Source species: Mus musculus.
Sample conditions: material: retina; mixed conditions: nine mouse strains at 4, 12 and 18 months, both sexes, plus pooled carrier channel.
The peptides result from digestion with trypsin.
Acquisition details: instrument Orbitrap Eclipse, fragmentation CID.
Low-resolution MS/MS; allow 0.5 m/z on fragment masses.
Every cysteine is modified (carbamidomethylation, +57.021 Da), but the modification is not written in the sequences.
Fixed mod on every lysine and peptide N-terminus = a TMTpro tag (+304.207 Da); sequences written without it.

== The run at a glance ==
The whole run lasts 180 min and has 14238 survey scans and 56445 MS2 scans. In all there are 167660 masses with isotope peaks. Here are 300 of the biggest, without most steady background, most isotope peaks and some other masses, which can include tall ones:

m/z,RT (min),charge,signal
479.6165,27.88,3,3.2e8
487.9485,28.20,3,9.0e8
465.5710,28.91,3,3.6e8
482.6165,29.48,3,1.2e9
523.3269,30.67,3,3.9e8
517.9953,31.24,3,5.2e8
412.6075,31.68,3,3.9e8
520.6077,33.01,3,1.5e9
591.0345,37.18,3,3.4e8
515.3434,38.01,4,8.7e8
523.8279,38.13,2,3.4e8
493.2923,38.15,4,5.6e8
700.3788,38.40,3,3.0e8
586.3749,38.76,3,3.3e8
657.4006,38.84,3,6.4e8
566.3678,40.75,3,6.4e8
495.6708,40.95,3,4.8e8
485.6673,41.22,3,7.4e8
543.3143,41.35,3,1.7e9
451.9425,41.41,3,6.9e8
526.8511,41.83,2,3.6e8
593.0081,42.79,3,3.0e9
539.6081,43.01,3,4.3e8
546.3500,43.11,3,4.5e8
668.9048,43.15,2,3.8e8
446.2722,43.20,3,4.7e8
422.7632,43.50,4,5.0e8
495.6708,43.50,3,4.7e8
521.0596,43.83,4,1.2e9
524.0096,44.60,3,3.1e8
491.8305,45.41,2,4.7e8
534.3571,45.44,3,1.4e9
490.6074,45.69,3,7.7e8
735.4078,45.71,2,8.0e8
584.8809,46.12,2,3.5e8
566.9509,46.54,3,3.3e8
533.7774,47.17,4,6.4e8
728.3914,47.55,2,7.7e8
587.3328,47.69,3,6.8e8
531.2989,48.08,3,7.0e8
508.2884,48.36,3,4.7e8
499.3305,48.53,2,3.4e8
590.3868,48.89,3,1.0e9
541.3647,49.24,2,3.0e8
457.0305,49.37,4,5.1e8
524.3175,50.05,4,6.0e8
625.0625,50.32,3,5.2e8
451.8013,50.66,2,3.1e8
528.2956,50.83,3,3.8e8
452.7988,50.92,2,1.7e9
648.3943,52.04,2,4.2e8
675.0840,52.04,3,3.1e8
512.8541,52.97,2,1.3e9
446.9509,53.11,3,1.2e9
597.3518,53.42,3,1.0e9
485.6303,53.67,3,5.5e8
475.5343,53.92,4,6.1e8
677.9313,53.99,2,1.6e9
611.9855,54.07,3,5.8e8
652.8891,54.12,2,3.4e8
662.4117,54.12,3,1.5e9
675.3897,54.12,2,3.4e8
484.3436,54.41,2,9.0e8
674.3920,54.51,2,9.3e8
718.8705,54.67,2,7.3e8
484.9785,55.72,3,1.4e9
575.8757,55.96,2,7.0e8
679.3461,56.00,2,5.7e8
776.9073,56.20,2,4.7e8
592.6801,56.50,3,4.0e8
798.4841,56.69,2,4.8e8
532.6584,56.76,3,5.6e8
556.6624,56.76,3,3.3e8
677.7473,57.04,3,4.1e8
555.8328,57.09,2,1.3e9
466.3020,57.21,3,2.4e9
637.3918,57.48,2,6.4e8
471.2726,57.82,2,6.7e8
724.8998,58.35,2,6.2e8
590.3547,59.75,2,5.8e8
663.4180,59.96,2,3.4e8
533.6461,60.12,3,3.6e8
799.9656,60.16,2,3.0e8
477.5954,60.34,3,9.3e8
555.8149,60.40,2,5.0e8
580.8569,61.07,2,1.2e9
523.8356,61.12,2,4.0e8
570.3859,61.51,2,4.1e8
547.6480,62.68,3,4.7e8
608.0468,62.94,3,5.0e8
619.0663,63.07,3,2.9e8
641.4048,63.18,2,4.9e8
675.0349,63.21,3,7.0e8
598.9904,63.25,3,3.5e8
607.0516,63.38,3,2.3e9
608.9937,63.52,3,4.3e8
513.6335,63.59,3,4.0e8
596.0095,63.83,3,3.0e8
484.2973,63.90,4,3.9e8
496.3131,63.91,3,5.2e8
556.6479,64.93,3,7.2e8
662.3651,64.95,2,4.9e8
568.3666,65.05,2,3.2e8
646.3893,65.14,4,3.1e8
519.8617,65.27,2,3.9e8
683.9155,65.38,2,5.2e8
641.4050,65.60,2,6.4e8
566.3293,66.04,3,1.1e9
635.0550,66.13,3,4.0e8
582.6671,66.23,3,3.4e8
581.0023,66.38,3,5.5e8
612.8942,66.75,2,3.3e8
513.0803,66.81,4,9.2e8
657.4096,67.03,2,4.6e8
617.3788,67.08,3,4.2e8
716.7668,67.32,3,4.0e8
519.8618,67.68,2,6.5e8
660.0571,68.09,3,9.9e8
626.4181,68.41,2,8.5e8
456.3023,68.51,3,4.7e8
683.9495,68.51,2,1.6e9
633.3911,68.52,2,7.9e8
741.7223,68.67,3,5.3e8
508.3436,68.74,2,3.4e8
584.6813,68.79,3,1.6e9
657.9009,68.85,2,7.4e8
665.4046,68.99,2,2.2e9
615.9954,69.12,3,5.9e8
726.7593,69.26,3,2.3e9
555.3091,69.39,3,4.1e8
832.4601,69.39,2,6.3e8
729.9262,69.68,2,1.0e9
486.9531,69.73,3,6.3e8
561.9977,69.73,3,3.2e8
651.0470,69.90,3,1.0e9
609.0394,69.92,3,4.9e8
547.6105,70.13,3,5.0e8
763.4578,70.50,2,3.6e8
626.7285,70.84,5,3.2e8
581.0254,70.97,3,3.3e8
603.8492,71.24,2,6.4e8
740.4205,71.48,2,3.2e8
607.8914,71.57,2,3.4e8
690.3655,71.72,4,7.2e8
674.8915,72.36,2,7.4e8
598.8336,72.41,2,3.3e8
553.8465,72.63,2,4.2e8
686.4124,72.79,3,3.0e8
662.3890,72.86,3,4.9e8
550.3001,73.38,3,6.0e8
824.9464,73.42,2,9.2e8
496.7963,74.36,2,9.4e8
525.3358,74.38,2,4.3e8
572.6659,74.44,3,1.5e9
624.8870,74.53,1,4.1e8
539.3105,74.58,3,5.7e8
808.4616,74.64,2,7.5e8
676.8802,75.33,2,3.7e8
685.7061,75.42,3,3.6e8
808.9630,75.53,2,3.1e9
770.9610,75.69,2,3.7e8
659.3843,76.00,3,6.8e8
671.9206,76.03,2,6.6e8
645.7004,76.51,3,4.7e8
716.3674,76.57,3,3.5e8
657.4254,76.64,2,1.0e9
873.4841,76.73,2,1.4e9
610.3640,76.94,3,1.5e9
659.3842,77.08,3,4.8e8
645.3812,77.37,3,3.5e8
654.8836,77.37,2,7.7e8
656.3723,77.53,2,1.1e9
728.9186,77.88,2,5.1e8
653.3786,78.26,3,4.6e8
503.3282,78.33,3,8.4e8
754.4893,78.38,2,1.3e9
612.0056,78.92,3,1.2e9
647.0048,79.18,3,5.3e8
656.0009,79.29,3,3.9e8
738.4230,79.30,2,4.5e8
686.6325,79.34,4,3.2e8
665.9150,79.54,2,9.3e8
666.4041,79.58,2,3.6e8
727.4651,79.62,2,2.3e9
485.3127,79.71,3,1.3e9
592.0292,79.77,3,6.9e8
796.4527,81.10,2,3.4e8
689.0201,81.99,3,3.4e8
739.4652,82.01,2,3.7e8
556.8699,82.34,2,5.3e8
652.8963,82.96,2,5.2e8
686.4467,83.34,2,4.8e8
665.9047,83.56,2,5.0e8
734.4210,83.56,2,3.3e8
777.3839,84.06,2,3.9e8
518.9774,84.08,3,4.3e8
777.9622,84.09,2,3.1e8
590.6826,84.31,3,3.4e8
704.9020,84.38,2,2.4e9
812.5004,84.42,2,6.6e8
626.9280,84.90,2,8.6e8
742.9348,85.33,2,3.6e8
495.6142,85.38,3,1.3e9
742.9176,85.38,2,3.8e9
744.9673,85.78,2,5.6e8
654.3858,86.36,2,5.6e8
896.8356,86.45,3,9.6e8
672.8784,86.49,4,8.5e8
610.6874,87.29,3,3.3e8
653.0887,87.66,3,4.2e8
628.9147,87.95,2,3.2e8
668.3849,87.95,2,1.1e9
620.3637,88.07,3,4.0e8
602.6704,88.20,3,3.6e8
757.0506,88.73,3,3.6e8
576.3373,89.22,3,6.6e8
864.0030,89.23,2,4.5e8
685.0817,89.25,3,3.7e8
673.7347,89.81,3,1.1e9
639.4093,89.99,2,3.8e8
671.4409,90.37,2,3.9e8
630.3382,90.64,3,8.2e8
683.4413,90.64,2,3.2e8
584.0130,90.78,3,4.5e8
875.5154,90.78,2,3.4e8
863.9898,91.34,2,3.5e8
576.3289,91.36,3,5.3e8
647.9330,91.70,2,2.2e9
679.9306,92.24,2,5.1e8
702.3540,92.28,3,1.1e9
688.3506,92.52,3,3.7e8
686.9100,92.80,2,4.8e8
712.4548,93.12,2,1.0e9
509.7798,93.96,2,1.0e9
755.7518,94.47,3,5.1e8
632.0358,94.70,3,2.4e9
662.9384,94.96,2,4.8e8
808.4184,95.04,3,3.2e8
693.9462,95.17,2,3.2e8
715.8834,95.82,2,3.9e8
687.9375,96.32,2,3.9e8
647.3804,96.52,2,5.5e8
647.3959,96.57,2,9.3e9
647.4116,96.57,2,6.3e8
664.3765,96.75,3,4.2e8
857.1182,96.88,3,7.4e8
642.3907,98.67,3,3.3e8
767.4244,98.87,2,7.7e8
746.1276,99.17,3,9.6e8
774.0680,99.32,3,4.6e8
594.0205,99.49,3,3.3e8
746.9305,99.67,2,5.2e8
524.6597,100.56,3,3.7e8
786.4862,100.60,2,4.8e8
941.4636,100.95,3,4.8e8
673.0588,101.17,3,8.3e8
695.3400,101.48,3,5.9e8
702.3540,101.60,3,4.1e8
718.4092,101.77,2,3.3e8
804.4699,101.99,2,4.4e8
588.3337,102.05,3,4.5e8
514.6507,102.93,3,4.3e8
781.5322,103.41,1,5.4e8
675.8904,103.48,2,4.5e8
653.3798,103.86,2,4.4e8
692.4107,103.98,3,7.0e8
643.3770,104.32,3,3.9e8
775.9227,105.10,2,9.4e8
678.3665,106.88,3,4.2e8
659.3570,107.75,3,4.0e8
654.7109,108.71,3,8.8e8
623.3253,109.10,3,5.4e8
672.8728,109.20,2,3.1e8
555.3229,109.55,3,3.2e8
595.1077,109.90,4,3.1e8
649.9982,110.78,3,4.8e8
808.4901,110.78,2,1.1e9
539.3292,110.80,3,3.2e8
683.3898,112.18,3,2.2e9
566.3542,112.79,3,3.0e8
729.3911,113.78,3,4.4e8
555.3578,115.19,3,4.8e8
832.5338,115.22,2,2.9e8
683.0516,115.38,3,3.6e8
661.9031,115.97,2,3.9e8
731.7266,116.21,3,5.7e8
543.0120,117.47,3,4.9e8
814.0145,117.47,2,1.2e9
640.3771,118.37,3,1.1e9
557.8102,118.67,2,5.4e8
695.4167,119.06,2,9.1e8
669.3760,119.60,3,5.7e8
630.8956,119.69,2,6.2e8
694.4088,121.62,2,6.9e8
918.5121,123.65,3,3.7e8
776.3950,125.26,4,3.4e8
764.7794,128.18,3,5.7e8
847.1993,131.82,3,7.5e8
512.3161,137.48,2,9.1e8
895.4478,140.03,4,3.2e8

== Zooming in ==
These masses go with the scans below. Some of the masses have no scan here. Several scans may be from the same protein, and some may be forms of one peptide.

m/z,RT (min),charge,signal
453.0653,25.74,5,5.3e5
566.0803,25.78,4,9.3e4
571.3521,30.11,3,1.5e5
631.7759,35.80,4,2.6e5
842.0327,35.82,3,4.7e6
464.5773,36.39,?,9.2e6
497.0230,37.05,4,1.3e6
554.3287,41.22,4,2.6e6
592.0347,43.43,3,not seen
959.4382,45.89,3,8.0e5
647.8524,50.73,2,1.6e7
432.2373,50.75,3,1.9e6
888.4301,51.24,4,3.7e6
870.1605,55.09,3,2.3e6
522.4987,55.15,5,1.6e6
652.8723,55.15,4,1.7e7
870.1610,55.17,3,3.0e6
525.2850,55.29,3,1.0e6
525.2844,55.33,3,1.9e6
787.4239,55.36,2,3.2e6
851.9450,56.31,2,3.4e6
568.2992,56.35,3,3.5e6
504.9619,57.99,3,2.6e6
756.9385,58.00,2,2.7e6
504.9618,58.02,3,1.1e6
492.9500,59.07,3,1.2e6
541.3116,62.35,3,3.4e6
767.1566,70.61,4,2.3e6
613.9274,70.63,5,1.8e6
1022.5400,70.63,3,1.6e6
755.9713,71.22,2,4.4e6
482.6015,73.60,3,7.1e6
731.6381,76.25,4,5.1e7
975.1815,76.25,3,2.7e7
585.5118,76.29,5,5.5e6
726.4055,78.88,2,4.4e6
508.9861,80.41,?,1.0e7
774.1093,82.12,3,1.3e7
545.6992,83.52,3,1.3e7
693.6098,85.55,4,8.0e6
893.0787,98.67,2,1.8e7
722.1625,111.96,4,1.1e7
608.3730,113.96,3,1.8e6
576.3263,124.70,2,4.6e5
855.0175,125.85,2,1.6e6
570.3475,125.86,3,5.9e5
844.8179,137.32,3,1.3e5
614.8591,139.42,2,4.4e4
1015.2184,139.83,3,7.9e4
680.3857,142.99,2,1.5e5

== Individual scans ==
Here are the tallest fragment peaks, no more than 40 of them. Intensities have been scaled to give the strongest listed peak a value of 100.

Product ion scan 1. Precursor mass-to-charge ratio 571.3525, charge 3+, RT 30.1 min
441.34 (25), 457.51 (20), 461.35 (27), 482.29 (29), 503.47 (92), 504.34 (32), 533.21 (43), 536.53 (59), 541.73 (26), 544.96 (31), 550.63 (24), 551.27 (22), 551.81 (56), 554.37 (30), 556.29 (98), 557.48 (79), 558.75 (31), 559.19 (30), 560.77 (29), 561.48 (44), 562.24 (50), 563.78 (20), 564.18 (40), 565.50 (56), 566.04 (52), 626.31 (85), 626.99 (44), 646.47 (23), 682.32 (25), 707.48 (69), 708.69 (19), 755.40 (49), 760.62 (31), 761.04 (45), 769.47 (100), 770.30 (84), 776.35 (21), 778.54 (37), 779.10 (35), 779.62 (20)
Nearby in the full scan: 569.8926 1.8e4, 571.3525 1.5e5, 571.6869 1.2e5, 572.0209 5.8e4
Annotated peaks: no ion series assigned
Sequences that fit: unidentified

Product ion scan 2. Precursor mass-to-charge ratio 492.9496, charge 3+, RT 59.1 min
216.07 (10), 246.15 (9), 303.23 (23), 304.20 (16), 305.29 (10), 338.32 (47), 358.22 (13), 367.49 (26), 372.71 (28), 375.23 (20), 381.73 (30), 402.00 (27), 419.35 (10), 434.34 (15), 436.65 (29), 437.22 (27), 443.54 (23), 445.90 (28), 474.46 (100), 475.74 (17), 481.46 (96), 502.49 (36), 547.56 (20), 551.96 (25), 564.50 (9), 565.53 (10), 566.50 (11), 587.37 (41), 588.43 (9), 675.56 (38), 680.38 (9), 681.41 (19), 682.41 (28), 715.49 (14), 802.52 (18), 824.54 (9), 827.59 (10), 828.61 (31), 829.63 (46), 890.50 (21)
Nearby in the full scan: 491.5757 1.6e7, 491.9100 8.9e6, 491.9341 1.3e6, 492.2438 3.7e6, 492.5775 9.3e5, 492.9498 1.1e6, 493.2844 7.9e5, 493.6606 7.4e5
Annotated peaks:
246.15: y2
338.32: b3(2+)
358.22: y6(2+) or y3-NH3
375.23: y3
402.00: y7(2+)
434.34: b1
445.90: b5(2+)
474.46: y4
502.49: b6(2+)
547.56: b2
551.96: b7(2+)
587.37: y5
588.43: y5 isotope
675.56: b3
715.49: y6
802.52: y7
890.50: b5
Sequences that fit:
#1 ELQSQIVEAR	very high

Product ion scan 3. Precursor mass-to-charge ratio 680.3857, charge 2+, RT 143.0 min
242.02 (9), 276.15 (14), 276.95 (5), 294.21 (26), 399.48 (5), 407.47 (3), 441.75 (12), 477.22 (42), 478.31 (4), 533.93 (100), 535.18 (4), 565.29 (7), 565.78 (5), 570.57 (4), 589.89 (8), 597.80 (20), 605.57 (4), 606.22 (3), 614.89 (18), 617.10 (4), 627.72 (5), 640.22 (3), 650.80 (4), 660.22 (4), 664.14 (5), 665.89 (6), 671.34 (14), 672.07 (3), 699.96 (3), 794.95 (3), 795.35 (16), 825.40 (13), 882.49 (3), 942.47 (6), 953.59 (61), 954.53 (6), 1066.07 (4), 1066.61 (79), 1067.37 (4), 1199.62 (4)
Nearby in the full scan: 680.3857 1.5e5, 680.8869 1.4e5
Annotated peaks:
276.15: y2-H2O
294.21: y2
407.47: y3
565.29: b2
671.34: parent-H2O(2+)
795.35: y7
825.40: b4
882.49: b5
942.47: y8
953.59: b6
954.53: b6 isotope
1066.61: b7
Sequences that fit:
#1 IFPYGAIQF	very high

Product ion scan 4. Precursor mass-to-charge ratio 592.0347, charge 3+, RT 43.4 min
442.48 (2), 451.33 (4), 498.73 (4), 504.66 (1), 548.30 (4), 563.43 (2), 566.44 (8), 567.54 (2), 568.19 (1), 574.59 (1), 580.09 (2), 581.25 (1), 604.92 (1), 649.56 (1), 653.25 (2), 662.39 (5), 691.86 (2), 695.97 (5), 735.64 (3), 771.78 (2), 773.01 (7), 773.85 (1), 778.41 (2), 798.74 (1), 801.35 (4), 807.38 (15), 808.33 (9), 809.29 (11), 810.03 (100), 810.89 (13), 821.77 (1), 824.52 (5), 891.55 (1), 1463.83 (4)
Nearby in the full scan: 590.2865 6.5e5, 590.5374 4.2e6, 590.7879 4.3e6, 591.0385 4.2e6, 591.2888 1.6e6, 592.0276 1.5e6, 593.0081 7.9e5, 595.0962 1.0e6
Annotated peaks:
442.48: y2(2+)
451.33: y1
498.73: y3(2+)
563.43: y4(2+)
662.39: b6(2+)
691.86: y6(2+)
778.41: b4
891.55: b5
Sequences that fit:
#1 SQEEIKK	high

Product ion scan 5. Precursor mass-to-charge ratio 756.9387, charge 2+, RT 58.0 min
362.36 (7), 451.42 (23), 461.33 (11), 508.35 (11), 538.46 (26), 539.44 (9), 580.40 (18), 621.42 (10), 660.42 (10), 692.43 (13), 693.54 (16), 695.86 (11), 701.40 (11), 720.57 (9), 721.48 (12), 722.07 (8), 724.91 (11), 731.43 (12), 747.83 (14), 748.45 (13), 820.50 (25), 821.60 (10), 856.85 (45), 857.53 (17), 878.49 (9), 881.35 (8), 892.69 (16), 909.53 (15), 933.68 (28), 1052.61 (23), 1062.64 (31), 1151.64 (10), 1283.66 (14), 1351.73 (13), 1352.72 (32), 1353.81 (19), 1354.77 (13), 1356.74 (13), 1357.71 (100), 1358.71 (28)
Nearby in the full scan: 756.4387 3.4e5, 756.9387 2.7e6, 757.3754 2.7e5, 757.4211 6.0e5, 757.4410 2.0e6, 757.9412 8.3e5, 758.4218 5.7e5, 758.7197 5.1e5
Annotated peaks:
362.36: b1
451.42: y1
461.33: b2
580.40: y2
621.42: b3
692.43: b4
693.54: y3
747.83: parent-H2O(2+)
820.50: b5
821.60: y4
892.69: y5
933.68: b6
1052.61: y6
1062.64: b7
1151.64: y7
Sequences that fit:
#1 GVCAQIEK	very high

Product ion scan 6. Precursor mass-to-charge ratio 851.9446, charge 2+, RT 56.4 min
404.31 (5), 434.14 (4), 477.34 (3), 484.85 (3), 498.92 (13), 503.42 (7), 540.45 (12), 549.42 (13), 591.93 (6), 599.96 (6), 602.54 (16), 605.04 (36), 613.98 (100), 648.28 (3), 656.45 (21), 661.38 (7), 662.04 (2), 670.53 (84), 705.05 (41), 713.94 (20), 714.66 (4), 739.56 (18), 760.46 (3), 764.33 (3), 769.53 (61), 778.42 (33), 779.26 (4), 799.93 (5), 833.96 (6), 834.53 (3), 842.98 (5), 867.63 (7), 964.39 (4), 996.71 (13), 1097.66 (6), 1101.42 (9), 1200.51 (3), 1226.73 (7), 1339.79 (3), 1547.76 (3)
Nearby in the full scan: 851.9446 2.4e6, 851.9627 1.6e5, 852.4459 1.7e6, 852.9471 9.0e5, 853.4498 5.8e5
Annotated peaks:
404.31: b1
477.34: y4
498.92: b6(2+)
503.42: b2
540.45: b7-H2O(2+)
549.42: b7(2+)
591.93: y10-H2O(2+)
602.54: b3
605.04: b8-H2O(2+)
613.98: b8(2+)
670.53: b9(2+)
705.05: b10-H2O(2+)
713.94: b10(2+)
739.56: b4
769.53: b11-H2O(2+)
778.42: b11(2+)
842.98: parent-H2O(2+)
867.63: b5
964.39: y8
996.71: b6
1097.66: b7
1101.42: y9
1200.51: y10
1226.73: b8
1339.79: b9
Sequences that fit:
#1 VVVHQETEISEE	very high

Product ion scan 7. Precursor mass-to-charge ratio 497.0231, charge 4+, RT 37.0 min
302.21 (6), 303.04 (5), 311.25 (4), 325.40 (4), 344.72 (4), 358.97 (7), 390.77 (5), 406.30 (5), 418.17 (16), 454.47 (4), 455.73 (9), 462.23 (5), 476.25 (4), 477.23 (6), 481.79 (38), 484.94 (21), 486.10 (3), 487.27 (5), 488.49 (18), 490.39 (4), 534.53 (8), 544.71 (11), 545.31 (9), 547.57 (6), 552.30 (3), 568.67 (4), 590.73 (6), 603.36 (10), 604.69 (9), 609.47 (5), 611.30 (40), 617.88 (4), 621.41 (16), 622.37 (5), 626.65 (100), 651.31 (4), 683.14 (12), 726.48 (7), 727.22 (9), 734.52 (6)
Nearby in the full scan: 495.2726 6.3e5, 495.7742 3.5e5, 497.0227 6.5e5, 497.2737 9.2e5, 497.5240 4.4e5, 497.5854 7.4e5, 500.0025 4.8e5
Annotated peaks:
406.30: b1
418.17: y7(3+)
455.73: y8(3+)
484.94: y9(3+)
544.71: y6(2+)
603.36: b3-H2O
604.69: b10(3+)
621.41: b3
622.37: b3 isotope
626.65: y7(2+)
683.14: y8(2+)
726.48: y9(2+)
734.52: b4
Sequences that fit:
#1 TQSIYDDKNHR	very high

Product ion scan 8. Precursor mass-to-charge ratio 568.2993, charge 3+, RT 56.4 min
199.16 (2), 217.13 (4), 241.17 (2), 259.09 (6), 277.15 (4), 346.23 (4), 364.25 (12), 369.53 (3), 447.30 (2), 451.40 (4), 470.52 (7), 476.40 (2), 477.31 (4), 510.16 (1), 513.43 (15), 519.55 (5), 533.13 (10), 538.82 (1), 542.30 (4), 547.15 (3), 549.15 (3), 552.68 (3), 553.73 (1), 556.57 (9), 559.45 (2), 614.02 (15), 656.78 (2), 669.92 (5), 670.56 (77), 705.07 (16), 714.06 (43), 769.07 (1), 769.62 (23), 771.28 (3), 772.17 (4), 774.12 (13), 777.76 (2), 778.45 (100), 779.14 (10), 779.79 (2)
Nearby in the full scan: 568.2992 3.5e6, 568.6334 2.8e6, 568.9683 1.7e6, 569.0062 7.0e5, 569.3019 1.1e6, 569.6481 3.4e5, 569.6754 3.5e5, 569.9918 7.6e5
Same neutral mass as scan 6, at another charge and at about the same time. Shared peaks include scan 6's b8(2+), b9(2+), b10(2+), b11(2+) and y4.
Annotated peaks:
259.09: y2-H2O
277.15: y2
346.23: y3-H2O
364.25: y3
477.31: y4
614.02: b8(2+)
670.56: b9(2+)
705.07: b10-H2O(2+)
714.06: b10(2+)
769.62: b11-H2O(2+)
778.45: b11(2+)
Sequences that fit:
#1 VVVHQETEISEE	high

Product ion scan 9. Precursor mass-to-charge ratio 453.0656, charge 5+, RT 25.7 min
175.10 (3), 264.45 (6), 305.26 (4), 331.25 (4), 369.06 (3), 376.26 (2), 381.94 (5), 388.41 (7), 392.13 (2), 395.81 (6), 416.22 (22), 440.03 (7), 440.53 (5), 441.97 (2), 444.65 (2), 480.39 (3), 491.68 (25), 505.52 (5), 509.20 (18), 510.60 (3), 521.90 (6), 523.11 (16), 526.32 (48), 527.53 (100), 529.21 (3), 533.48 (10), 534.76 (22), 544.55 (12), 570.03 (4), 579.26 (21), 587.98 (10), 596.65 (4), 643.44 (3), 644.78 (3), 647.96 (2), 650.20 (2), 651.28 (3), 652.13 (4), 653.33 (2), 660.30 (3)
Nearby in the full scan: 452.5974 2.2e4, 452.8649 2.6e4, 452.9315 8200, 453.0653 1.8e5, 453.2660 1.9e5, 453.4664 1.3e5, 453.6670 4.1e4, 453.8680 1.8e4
Annotated peaks:
376.26: b1
416.22: y8(3+)
491.68: y10(3+)
505.52: b2
509.20: b6(2+)
527.53: y4
534.76: y11(3+)
544.55: b7(2+) or y6(2+)
587.98: b8(2+) or y7(2+)
652.13: b9(2+)
Sequences that fit:
#1 AEREPEASQKPVRR	very high

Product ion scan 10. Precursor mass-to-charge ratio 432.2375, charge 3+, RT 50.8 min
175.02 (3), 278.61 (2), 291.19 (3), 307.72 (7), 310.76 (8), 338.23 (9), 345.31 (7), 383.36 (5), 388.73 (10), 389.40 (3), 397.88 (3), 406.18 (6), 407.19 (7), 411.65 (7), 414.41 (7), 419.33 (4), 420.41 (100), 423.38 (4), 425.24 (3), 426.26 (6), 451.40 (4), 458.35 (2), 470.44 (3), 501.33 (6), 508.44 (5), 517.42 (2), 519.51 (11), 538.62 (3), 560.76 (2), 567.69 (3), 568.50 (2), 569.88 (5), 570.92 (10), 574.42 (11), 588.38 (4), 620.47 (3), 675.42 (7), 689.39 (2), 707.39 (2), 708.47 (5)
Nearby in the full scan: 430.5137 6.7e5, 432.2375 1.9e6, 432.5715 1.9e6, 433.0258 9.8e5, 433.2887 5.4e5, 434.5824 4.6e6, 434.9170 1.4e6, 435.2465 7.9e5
Annotated peaks:
338.23: y2
388.73: y6(2+)
501.33: y3
519.51: b2
588.38: y4
620.47: b3
675.42: y5
Sequences that fit:
#1 TITSSYYR	very high

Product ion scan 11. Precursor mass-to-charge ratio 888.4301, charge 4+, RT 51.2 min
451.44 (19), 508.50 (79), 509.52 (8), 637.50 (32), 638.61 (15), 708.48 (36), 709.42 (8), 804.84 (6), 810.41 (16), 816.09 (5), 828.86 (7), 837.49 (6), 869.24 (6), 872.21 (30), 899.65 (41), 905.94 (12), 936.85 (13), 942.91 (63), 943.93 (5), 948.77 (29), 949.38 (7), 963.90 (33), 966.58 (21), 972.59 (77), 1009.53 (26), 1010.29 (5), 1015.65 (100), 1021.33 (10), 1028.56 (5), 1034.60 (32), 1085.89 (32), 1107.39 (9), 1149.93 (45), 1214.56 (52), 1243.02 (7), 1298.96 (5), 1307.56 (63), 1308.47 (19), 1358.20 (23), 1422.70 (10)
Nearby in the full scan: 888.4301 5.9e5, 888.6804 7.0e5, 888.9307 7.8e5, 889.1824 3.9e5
Annotated peaks:
451.44: y1
508.50: y2
509.52: y2 isotope
637.50: y3
638.61: y3 isotope
708.48: y4
709.42: y4 isotope
837.49: y5
963.90: b12(2+)
1021.33: b13(2+)
1085.89: b14(2+)
1149.93: b15(2+)
1214.56: b16(2+)
1243.02: b17(2+)
1307.56: b18(2+) or b9
Sequences that fit:
#1 EQEGETEAEGKEDEQEGETEAEGK	moderate
#2 DEQEGETEAEGKEEQEGETEAEGK	very low

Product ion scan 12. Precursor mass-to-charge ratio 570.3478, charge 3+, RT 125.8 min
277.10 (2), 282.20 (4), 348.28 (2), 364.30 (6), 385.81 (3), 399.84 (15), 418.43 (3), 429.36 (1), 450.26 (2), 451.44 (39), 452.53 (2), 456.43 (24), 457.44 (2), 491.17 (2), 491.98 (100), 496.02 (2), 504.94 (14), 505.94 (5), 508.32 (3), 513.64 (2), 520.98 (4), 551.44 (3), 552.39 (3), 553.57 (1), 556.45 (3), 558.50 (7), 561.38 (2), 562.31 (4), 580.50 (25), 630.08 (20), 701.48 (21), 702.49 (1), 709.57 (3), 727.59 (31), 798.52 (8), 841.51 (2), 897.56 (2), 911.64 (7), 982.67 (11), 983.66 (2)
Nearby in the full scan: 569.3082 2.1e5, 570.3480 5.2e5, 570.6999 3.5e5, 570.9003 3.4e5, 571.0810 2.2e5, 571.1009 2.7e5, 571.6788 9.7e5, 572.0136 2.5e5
Annotated peaks:
364.30: y3(2+)
399.84: y4(2+) or b4(2+)
418.43: b1
451.44: y1
452.53: y1 isotope
456.43: y5(2+) or b5(2+)
491.98: b6(2+)
504.94: y6(2+)
556.45: b7-H2O(2+)
580.50: y2
630.08: b8(2+)
701.48: b3
702.49: b3 isotope
709.57: y3-H2O
727.59: y3
798.52: y4 or b4
982.67: b6
983.66: b6 isotope
Sequences that fit:
#1 LPWPLAFEK	very high

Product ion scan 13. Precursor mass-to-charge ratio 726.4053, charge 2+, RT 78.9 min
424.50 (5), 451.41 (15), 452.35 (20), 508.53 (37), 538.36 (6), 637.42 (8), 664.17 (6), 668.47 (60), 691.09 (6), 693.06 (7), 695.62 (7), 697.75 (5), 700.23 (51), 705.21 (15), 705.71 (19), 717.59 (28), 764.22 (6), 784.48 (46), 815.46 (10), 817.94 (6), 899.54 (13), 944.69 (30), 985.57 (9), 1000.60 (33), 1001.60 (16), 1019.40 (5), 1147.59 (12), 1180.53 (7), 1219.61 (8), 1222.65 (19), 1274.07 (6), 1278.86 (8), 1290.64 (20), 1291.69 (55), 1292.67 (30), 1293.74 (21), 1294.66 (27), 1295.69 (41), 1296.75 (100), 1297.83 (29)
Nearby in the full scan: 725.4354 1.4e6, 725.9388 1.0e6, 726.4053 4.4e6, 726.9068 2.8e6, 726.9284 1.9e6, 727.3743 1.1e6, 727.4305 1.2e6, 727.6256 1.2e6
Annotated peaks:
424.50: a1
451.41: y1
452.35: b1
508.53: y2
637.42: y3
668.47: b3
717.59: parent-H2O(2+)
784.48: y4
815.46: b4
899.54: y5
944.69: b5
1000.60: y6
1001.60: b6
Sequences that fit:
#1 FTDFEGK	very high

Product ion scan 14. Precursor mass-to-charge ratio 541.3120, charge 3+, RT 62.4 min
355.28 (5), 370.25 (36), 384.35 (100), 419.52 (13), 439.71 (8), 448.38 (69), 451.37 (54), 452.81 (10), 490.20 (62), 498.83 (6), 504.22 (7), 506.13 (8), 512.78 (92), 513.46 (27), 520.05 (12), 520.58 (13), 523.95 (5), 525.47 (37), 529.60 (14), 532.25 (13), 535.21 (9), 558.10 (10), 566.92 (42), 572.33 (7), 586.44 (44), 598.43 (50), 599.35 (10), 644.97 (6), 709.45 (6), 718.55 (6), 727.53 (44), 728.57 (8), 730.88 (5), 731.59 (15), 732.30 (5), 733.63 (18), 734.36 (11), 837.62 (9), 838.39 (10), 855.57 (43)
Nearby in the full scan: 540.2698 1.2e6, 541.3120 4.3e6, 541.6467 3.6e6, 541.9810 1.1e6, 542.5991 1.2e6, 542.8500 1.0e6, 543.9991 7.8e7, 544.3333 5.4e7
Annotated peaks: no ion series assigned
Sequences that fit: unidentified

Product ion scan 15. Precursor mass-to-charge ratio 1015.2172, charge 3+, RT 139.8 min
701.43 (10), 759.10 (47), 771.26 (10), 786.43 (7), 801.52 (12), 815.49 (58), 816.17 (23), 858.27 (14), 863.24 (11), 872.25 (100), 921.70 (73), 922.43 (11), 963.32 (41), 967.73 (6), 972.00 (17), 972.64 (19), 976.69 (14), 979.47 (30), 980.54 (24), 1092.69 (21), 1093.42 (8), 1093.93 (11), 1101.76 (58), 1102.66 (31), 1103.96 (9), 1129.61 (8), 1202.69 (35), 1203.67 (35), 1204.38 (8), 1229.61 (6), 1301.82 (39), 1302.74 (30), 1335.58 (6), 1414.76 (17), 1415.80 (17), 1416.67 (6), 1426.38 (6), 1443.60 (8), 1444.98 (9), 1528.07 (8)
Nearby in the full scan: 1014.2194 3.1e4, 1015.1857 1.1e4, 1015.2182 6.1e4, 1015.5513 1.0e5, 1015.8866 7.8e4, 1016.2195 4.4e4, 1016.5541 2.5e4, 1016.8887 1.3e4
Annotated peaks:
701.43: b11(2+)
759.10: b12(2+)
786.43: y7
815.49: b13(2+)
863.24: b14-H2O(2+)
872.25: b14(2+)
921.70: b15(2+)
963.32: b16-H2O(2+)
967.73: y18-H2O(2+)
972.00: b16(2+)
976.69: y18(2+)
979.47: b7
1092.69: b8
1101.76: y10
1102.66: y10 isotope
1129.61: b19(2+)
1202.69: y11
1229.61: b9
1301.82: y12
1302.74: y12 isotope
1335.58: b23(2+)
1414.76: y13
1415.80: y13 isotope
1426.38: b25-H2O(2+)
1528.07: y14
Sequences that fit:
#1 NSSIASDIHGDDLIVTPFAQVLASLR	high

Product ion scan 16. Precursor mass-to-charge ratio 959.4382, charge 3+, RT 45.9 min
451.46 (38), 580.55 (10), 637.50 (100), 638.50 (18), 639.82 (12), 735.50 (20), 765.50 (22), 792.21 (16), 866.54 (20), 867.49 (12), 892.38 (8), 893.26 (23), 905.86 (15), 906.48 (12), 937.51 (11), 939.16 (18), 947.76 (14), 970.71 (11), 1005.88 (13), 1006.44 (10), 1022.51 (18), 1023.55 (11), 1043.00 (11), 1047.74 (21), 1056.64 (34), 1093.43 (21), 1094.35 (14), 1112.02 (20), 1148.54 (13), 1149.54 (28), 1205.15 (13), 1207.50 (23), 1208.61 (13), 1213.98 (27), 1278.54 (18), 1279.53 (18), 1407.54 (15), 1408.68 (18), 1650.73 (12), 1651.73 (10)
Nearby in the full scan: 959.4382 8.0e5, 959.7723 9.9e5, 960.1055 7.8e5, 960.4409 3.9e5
Annotated peaks:
451.46: y1
580.55: y2
637.50: y3
638.50: y3 isotope
639.82: b10(2+)
735.50: y10(2+)
765.50: y4
792.21: b5
866.54: y5
867.49: y5 isotope
892.38: y13(2+)
893.26: b6
905.86: b14(2+)
937.51: y6
970.71: b15(2+)
1005.88: b16(2+)
1022.51: b7
1023.55: b7 isotope
1043.00: y16(2+)
1056.64: b17(2+)
1093.43: b8
1094.35: b8 isotope
1207.50: b9
1208.61: b9 isotope
1213.98: b20(2+)
1278.54: b10
1279.53: b10 isotope
1407.54: b11
1650.73: b13
1651.73: b13 isotope
Sequences that fit:
#1 DGEGETEANAEDQCEATQGEK	very high

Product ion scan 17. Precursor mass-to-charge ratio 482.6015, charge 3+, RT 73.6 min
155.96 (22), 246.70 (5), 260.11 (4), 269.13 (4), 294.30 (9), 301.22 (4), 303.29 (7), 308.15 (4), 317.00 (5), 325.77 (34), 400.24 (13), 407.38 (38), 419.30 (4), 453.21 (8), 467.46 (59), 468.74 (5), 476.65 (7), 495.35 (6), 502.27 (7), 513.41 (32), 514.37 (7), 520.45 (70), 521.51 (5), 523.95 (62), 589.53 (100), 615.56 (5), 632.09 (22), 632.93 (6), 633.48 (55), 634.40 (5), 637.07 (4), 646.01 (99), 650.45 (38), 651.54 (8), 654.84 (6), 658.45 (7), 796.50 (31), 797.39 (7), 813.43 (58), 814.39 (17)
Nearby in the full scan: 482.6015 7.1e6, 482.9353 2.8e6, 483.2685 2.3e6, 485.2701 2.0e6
Annotated peaks:
155.96: y1
269.13: y2
325.77: y5(2+)
400.24: y3
407.38: y6(2+)
419.30: b1
467.46: b5(2+)
502.27: b2-H2O
513.41: y4
520.45: b2
521.51: b2 isotope
523.95: b6(2+)
589.53: b7(2+)
633.48: b3
634.40: b3 isotope
637.07: b8-H2O(2+)
646.01: b8(2+)
650.45: y5
651.54: y5 isotope
796.50: b4
797.39: b4 isotope
813.43: y6
814.39: y6 isotope
Sequences that fit:
#1 NTIYHLMLH	very high

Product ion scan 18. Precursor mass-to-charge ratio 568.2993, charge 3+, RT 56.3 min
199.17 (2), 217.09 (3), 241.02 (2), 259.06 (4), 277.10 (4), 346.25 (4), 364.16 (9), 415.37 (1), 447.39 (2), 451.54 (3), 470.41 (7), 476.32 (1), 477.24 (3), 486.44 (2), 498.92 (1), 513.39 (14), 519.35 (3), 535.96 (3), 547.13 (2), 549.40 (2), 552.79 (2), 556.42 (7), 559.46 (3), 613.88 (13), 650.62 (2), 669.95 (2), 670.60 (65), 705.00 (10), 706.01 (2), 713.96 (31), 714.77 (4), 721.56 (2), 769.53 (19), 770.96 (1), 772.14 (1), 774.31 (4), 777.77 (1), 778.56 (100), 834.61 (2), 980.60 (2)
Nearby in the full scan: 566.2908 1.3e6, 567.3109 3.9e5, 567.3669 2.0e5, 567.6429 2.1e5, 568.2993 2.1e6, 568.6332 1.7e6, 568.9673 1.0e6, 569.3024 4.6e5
The same precursor as scan 8 and at about the same time. Shared peaks include that scan's b8(2+), b9(2+), b10(2+), b11(2+), y2, y3 and y4.
Annotated peaks:
259.06: y2-H2O
277.10: y2
346.25: y3-H2O
364.16: y3
477.24: y4
613.88: b8(2+)
670.60: b9(2+)
705.00: b10-H2O(2+)
713.96: b10(2+)
769.53: b11-H2O(2+)
778.56: b11(2+)
Sequences that fit:
#1 VVVHQETEISEE	very high

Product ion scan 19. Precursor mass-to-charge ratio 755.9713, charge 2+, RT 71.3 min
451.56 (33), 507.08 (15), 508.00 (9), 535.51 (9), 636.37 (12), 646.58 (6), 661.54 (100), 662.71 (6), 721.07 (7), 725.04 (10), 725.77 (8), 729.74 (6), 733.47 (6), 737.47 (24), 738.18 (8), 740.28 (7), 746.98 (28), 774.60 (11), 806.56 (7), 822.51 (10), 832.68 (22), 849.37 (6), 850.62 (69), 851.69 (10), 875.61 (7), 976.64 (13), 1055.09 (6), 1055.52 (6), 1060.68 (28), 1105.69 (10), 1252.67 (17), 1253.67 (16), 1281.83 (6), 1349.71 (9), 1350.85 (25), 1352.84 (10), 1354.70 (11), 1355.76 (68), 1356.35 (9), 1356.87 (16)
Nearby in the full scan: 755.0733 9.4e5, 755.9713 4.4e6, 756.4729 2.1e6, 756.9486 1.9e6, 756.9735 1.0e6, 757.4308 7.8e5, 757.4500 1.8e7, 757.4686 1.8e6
Annotated peaks:
451.56: y1
535.51: b2
636.37: b3
661.54: y3
662.71: y3 isotope
737.47: b4
746.98: parent-H2O(2+)
774.60: y4
822.51: a5
850.62: b5
851.69: b5 isotope
875.61: y5
976.64: y6
1060.68: b7
1105.69: y7
Sequences that fit:
#1 TETTLPIK	very high

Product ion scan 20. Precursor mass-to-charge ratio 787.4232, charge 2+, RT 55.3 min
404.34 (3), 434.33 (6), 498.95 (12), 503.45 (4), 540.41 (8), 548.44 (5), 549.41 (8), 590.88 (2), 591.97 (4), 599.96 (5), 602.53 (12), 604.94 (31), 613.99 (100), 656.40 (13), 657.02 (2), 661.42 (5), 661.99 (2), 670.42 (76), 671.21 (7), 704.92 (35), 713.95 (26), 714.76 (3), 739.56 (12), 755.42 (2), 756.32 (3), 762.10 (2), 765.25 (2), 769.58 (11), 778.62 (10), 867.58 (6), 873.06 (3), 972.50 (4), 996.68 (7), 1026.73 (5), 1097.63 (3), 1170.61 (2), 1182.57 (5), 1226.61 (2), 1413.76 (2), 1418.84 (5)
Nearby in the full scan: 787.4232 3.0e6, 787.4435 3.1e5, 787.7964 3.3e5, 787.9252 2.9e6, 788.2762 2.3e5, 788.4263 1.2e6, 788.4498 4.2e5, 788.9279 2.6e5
Against scan 6, the neutral mass is about 129.04 Da lighter. Recurring here: that scan's b6, b6(2+), b7, b7(2+), b8, b8(2+), b9(2+) and b10(2+). Moved by the same mass: that scan's y9 to 972.50 (y8 here).
Annotated peaks:
404.34: b1
434.33: b5(2+)
498.95: b6(2+)
503.45: b2
540.41: b7-H2O(2+)
549.41: b7(2+)
602.53: b3
604.94: b8-H2O(2+)
613.99: b8(2+)
670.42: b9(2+)
704.92: b10-H2O(2+)
713.95: b10(2+)
739.56: b4
778.62: parent-H2O(2+)
867.58: b5
972.50: y8
996.68: b6
1097.63: b7
1170.61: y10
1226.61: b8
Sequences that fit:
#1 VVVHQETEISE	very high

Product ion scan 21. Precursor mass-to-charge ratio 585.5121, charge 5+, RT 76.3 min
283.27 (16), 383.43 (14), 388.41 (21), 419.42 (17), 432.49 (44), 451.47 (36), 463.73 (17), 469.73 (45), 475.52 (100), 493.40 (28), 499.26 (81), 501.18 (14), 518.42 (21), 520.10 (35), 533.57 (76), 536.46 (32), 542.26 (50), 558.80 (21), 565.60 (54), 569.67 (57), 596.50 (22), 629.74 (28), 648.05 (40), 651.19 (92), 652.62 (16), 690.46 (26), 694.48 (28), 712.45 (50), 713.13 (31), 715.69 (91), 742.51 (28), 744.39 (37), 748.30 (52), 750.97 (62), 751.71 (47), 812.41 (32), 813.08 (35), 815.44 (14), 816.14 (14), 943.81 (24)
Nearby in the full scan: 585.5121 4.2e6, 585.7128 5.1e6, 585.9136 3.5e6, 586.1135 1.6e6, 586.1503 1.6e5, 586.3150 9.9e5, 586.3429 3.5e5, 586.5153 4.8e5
Annotated peaks:
283.27: y2(2+)
383.43: y4(2+)
419.42: b1
451.47: y1
518.42: b2
520.10: y6(2+)
533.57: b4(2+)
565.60: y2
569.67: y7(2+)
648.05: b6(2+)
651.19: y8(2+)
694.48: y3
712.45: b7(2+)
715.69: y9(2+)
748.30: b8(2+)
750.97: y10(2+)
812.41: b9(2+)
815.44: y11(2+)
943.81: b11(2+)
Sequences that fit:
#1 NVDKNDEAEYVCIAENK	very high

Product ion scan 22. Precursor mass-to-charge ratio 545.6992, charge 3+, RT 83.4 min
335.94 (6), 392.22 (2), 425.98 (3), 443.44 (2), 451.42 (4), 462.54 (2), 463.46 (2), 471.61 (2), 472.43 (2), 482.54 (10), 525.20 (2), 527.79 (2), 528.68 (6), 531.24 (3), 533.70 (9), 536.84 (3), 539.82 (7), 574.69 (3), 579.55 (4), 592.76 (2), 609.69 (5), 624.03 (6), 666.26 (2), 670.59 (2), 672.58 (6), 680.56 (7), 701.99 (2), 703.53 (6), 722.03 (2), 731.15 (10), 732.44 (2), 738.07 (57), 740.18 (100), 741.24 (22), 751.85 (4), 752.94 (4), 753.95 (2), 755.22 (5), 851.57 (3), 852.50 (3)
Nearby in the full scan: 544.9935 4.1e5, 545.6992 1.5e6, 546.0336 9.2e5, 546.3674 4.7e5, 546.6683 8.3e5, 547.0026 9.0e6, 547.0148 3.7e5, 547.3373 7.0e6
Annotated peaks:
482.54: b3(2+)
609.69: y8(2+)
624.03: b6(2+)
680.56: b7(2+)
731.15: b8(2+)
Sequences that fit:
#1 LKLPSVLTR	high

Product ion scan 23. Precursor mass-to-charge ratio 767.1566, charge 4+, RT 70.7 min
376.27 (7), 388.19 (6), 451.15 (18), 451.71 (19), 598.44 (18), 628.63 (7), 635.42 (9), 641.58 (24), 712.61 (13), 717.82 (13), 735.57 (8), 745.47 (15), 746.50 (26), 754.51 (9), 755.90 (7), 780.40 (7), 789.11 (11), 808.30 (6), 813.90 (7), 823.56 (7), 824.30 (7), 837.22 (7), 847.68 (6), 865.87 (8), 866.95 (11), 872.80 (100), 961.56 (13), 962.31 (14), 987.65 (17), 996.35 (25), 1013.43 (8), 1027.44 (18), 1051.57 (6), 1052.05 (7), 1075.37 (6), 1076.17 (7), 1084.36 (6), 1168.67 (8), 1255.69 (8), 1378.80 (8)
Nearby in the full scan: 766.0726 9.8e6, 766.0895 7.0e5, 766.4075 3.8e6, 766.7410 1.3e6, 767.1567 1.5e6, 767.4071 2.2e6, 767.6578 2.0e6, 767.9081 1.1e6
Annotated peaks:
376.27: b1
451.15: y1
598.44: y2
712.61: y3
735.57: a5
745.47: b12(2+) or b5-H2O
746.50: b5-NH3
789.11: y8(2+)
872.80: b19(3+)
961.56: b13(2+)
996.35: y12(2+)
1013.43: y6
1027.44: b14(2+)
1168.67: b17-H2O(2+)
Sequences that fit:
#1 AATTNPSQGEDLKMDEGNFK	very high

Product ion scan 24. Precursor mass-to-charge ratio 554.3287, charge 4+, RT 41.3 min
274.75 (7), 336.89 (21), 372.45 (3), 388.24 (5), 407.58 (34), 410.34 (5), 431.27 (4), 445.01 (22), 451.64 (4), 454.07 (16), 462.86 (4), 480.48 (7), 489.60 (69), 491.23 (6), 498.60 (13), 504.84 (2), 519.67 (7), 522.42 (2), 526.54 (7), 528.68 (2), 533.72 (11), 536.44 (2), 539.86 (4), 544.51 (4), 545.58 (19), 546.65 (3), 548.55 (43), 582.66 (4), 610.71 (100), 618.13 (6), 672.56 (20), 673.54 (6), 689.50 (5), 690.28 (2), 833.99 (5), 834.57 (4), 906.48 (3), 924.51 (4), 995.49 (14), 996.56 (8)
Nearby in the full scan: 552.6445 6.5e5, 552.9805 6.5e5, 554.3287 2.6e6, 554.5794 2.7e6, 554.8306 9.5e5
Annotated peaks:
274.75: y2(2+)
407.58: y6(3+)
454.07: b6-H2O(2+) or y8-H2O(3+)
462.86: b6(2+)
489.60: b7-H2O(2+)
498.60: b7(2+)
526.54: y4(2+)
548.55: y2
610.71: y6(2+)
689.50: y8(2+)
833.99: b11(2+)
906.48: b6-H2O
924.51: b6
995.49: b7
996.56: b7 isotope
Sequences that fit:
#1 TENSTSAPAAKPK	very high

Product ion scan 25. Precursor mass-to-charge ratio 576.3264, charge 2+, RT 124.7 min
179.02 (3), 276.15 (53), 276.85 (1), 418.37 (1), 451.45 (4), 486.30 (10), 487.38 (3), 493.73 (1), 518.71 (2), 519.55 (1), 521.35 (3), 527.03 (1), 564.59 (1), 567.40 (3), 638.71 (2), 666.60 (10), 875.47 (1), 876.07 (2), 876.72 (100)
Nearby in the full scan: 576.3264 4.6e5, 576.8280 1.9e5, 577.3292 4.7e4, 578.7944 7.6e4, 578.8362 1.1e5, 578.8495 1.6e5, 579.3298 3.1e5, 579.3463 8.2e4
Annotated peaks:
179.02: y1
276.15: y2
418.37: b1
486.30: y4
487.38: y4 isotope
567.40: parent-H2O(2+)
666.60: b3
876.72: b5
Sequences that fit:
#1 LTFPLPC	very high

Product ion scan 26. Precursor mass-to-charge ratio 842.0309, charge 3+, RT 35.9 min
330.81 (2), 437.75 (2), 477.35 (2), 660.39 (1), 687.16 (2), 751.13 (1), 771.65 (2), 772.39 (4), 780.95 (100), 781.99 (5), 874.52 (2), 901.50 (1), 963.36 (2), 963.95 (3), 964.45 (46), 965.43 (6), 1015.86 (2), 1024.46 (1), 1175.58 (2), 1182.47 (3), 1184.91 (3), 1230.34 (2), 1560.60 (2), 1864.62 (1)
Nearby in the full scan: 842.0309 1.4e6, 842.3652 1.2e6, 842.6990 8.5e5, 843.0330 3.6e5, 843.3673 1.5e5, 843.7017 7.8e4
Annotated peaks:
437.75: y7(2+)
660.39: y5
780.95: y13(2+)
964.45: b6
965.43: b6 isotope
1560.60: y13
1864.62: b14
Sequences that fit:
#1 GDQEDDPGCQEDVDEAERR	high

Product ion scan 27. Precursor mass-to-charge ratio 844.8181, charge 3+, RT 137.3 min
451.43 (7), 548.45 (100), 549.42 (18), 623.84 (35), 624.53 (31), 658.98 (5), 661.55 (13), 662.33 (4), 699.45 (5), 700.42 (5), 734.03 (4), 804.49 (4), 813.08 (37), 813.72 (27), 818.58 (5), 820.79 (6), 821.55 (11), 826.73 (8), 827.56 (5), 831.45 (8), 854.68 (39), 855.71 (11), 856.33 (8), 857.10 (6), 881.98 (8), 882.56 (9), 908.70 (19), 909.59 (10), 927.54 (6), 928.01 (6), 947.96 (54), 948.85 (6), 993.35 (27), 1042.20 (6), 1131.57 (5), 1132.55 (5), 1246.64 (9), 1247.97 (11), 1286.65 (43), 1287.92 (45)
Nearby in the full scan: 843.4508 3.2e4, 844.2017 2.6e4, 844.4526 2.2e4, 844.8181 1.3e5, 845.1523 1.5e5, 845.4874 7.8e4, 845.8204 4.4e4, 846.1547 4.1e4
Annotated peaks:
451.43: y1
548.45: y2
549.42: y2 isotope
623.84: y8(2+)
661.55: y3
734.03: y10(2+)
813.08: b12(2+)
821.55: y4
826.73: a5
854.68: b5
855.71: b5 isotope
856.33: b13(2+)
908.70: y5
909.59: y5 isotope
927.54: b14-H2O(2+)
993.35: b15(2+)
1246.64: y8
Sequences that fit:
#1 IID[-18.0106]LIPDGYPQISCLPK	moderate

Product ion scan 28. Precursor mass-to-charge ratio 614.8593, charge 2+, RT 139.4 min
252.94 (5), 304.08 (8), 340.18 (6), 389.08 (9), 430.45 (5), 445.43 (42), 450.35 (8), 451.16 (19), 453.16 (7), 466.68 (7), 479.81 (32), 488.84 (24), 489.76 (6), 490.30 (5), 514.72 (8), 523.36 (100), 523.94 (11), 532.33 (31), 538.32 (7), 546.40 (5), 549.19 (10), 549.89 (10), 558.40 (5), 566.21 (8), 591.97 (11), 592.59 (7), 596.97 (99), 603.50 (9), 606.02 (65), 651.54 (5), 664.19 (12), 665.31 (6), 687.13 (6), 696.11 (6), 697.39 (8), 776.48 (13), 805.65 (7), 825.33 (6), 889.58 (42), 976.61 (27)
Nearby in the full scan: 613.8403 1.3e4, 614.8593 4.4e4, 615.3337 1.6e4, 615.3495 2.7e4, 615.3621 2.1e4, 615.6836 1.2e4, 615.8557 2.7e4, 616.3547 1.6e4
Annotated peaks:
340.18: y3
453.16: y4
566.21: y5
606.02: parent-H2O(2+)
776.48: b5
889.58: b6
976.61: b7
Sequences that fit:
#1 SLTGLLSSF	very high

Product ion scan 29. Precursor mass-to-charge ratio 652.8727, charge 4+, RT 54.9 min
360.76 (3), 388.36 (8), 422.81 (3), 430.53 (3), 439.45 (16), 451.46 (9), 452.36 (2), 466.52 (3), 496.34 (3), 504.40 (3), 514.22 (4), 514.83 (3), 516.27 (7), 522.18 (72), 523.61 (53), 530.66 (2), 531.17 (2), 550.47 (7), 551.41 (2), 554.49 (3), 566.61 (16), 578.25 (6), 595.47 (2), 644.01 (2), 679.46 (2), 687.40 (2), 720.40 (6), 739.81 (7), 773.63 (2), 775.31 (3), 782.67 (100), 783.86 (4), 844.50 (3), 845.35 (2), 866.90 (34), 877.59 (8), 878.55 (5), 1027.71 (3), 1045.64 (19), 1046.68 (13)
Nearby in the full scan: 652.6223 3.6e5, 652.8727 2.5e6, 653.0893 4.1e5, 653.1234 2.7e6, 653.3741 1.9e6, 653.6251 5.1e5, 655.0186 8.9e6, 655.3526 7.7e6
Annotated peaks:
439.45: y5(2+)
451.46: y1
452.36: y1 isotope
523.61: y7(2+)
550.47: y2
551.41: y2 isotope
566.61: b8(2+)
679.46: y3
782.67: b9(2+)
844.50: b5
845.35: b5 isotope
866.90: b11(2+)
877.59: y5
878.55: y5 isotope
1027.71: y7-H2O
1045.64: y7
1046.68: y7 isotope
Sequences that fit:
#1 SEPPESEAKPAPTEVK	very high

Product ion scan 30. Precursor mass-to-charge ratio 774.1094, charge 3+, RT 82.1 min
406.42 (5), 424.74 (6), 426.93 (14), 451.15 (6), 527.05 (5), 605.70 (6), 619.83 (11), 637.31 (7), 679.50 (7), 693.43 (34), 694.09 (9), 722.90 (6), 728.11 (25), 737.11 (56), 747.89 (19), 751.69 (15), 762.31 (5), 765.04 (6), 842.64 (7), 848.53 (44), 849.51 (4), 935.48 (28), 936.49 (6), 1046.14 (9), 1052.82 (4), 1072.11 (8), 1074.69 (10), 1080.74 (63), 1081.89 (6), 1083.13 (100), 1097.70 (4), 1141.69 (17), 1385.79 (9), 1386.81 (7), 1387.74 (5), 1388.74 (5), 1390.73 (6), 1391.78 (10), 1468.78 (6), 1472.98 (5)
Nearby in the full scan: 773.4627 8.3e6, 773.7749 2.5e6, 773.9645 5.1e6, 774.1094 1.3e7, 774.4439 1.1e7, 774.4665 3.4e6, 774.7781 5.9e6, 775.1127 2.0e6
Annotated peaks:
424.74: y5(2+)
426.93: b2(2+)
451.15: y1
527.05: b4(2+)
619.83: b5(2+)
637.31: y3
693.43: b6(2+)
728.11: b7-H2O(2+)
737.11: b7(2+)
751.69: y4
842.64: b9(2+)
848.53: y5
849.51: y5 isotope
935.48: y6 or b11(2+)
1052.82: b4
1385.79: b6
1386.81: b6 isotope
1468.78: y10
1472.98: b7
Sequences that fit:
#1 KDISWFSPNGEK	very high

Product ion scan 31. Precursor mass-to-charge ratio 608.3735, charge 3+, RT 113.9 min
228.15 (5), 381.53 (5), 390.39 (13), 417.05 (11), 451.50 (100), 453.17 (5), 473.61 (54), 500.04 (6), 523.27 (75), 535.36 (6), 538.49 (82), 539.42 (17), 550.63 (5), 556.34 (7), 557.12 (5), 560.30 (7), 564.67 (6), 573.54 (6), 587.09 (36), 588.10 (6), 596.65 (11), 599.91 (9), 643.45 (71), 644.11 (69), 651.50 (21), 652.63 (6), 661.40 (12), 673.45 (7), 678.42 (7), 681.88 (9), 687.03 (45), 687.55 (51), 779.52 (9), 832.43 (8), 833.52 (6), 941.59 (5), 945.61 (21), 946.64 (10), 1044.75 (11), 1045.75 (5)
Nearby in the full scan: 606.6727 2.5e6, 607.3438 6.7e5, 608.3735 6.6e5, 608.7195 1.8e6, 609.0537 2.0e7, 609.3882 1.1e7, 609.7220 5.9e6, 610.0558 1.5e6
Annotated peaks:
390.39: a1 or y4(2+)
417.05: b4(2+)
451.50: y1
473.61: b5(2+)
523.27: b6(2+)
538.49: y2
539.42: y2 isotope
587.09: b7(2+)
643.45: b8(2+)
651.50: y3
652.63: y3 isotope
687.03: b9(2+)
779.52: y4
832.43: b4
945.61: b5
946.64: b5 isotope
1044.75: b6
1045.75: b6 isotope
Sequences that fit:
#1 INNWIVQLSK	very high

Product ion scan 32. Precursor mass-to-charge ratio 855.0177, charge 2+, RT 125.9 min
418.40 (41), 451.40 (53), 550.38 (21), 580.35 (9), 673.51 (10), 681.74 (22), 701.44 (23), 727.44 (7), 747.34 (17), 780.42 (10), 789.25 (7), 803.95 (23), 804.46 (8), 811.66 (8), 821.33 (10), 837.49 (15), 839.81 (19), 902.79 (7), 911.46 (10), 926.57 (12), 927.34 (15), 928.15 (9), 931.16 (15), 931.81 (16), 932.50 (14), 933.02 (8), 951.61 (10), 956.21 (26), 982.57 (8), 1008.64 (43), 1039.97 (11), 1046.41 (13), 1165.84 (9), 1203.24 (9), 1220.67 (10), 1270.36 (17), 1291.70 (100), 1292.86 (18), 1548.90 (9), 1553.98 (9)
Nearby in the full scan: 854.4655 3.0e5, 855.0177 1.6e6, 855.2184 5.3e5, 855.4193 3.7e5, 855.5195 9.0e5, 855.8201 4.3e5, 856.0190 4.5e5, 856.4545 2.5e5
Same neutral mass as scan 12, in a different charge state and at about the same time. The peaks in common include scan 12's b1, b3, b6, y1, y2 and y3.
Annotated peaks:
418.40: b1
451.40: y1
580.35: y2
673.51: a3
701.44: b3
727.44: y3
780.42: b4-H2O or y4-H2O
911.46: y5 or b5
982.57: b6
1008.64: y6
1291.70: y8
1292.86: y8 isotope
Sequences that fit:
#1 LPWPLAFEK	very high

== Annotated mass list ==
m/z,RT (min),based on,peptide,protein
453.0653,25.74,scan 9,AEREPEASQKPVRR,Epb41
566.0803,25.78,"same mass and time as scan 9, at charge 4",AEREPEASQKPVRR,Epb41
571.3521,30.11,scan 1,unknown,-
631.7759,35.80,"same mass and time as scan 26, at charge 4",GDQEDDPGCQEDVDEAERR,Slc24a1
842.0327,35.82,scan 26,GDQEDDPGCQEDVDEAERR,Slc24a1
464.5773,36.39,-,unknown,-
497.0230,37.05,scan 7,TQSIYDDKNHR,Slc1a2
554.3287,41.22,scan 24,TENSTSAPAAKPK,H1-0
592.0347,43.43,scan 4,SQEEIKK,Epb41 (or a close relative)
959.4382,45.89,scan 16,DGEGETEANAEDQCEATQGEK,Slc24a1
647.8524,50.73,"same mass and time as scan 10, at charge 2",TITSSYYR,Rab1a (or a close relative)
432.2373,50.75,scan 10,TITSSYYR,Rab1a (or a close relative)
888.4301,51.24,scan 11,EQEGETEAEGKEDEQEGETEAEGK (uncertain),"Slc24a1, if the peptide is right"
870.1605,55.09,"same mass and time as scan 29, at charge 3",SEPPESEAKPAPTEVK,Ncam1
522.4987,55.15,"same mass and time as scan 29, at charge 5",SEPPESEAKPAPTEVK,Ncam1
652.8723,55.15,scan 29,SEPPESEAKPAPTEVK,Ncam1
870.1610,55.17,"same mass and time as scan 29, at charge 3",SEPPESEAKPAPTEVK,Ncam1
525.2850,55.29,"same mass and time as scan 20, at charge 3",VVVHQETEISE,Epb41
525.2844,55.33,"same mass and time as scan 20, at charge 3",VVVHQETEISE,Epb41
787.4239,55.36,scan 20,VVVHQETEISE,Epb41
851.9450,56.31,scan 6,VVVHQETEISEE,Epb41
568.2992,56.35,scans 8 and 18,VVVHQETEISEE,Epb41
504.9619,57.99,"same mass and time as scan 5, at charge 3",GVCAQIEK,Camkv
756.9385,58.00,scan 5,GVCAQIEK,Camkv
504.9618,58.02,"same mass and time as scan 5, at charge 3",GVCAQIEK,Camkv
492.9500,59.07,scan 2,ELQSQIVEAR,Dpm3
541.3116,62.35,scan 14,unknown,-
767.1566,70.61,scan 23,AATTNPSQGEDLKMDEGNFK,Ncam1
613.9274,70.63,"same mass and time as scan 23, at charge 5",AATTNPSQGEDLKMDEGNFK,Ncam1
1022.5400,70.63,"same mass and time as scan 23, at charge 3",AATTNPSQGEDLKMDEGNFK,Ncam1
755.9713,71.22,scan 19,TETTLPIK,Map4
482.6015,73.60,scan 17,NTIYHLMLH,Slc24a1
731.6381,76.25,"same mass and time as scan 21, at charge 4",NVDKNDEAEYVCIAENK,Ncam1
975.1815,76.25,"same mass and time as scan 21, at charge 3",NVDKNDEAEYVCIAENK,Ncam1
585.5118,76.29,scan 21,NVDKNDEAEYVCIAENK,Ncam1
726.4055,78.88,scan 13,FTDFEGK,Slc38a3
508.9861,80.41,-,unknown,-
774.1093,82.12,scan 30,KDISWFSPNGEK,Ncam1
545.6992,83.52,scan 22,LKLPSVLTR,Slc24a1
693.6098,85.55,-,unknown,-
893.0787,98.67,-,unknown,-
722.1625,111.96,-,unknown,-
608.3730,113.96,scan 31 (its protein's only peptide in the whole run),INNWIVQLSK,Usf1 (or a close relative) (rests on one peptide)
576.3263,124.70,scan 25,LTFPLPC,Appl1
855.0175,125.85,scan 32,LPWPLAFEK,Dpp3
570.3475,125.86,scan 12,LPWPLAFEK,Dpp3
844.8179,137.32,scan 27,IID[-18.0106]LIPDGYPQISCLPK (uncertain),"Atp1b3, if the peptide is right"
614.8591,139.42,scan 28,SLTGLLSSF,Ubr4
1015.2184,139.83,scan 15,NSSIASDIHGDDLIVTPFAQVLASLR,Pde4d
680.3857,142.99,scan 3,IFPYGAIQF,Slc25a16

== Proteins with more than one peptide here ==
- Scans 4, 6, 8, 9, 18 and 20: 4 peptides of Protein 4.1 (Epb41, P48193). These scans cover residues 194-207, 668-674 and 847-858 of its 858 residues. 1 of the peptides could also come from a close relative.
- Scans 16, 17, 22 and 26: 4 peptides of Sodium/potassium/calcium exchanger 1 (Slc24a1, Q91WD8). These scans cover residues 614-622, 636-644, 701-719 and 867-887 of its 1130 residues. Scan 11 may belong here too.
- Scans 21, 23, 29 and 30: 4 peptides of Neural cell adhesion molecule 1 (Ncam1, P13595). These scans cover residues 50-61, 277-293, 1010-1029 and 1084-1099 of its 1115 residues.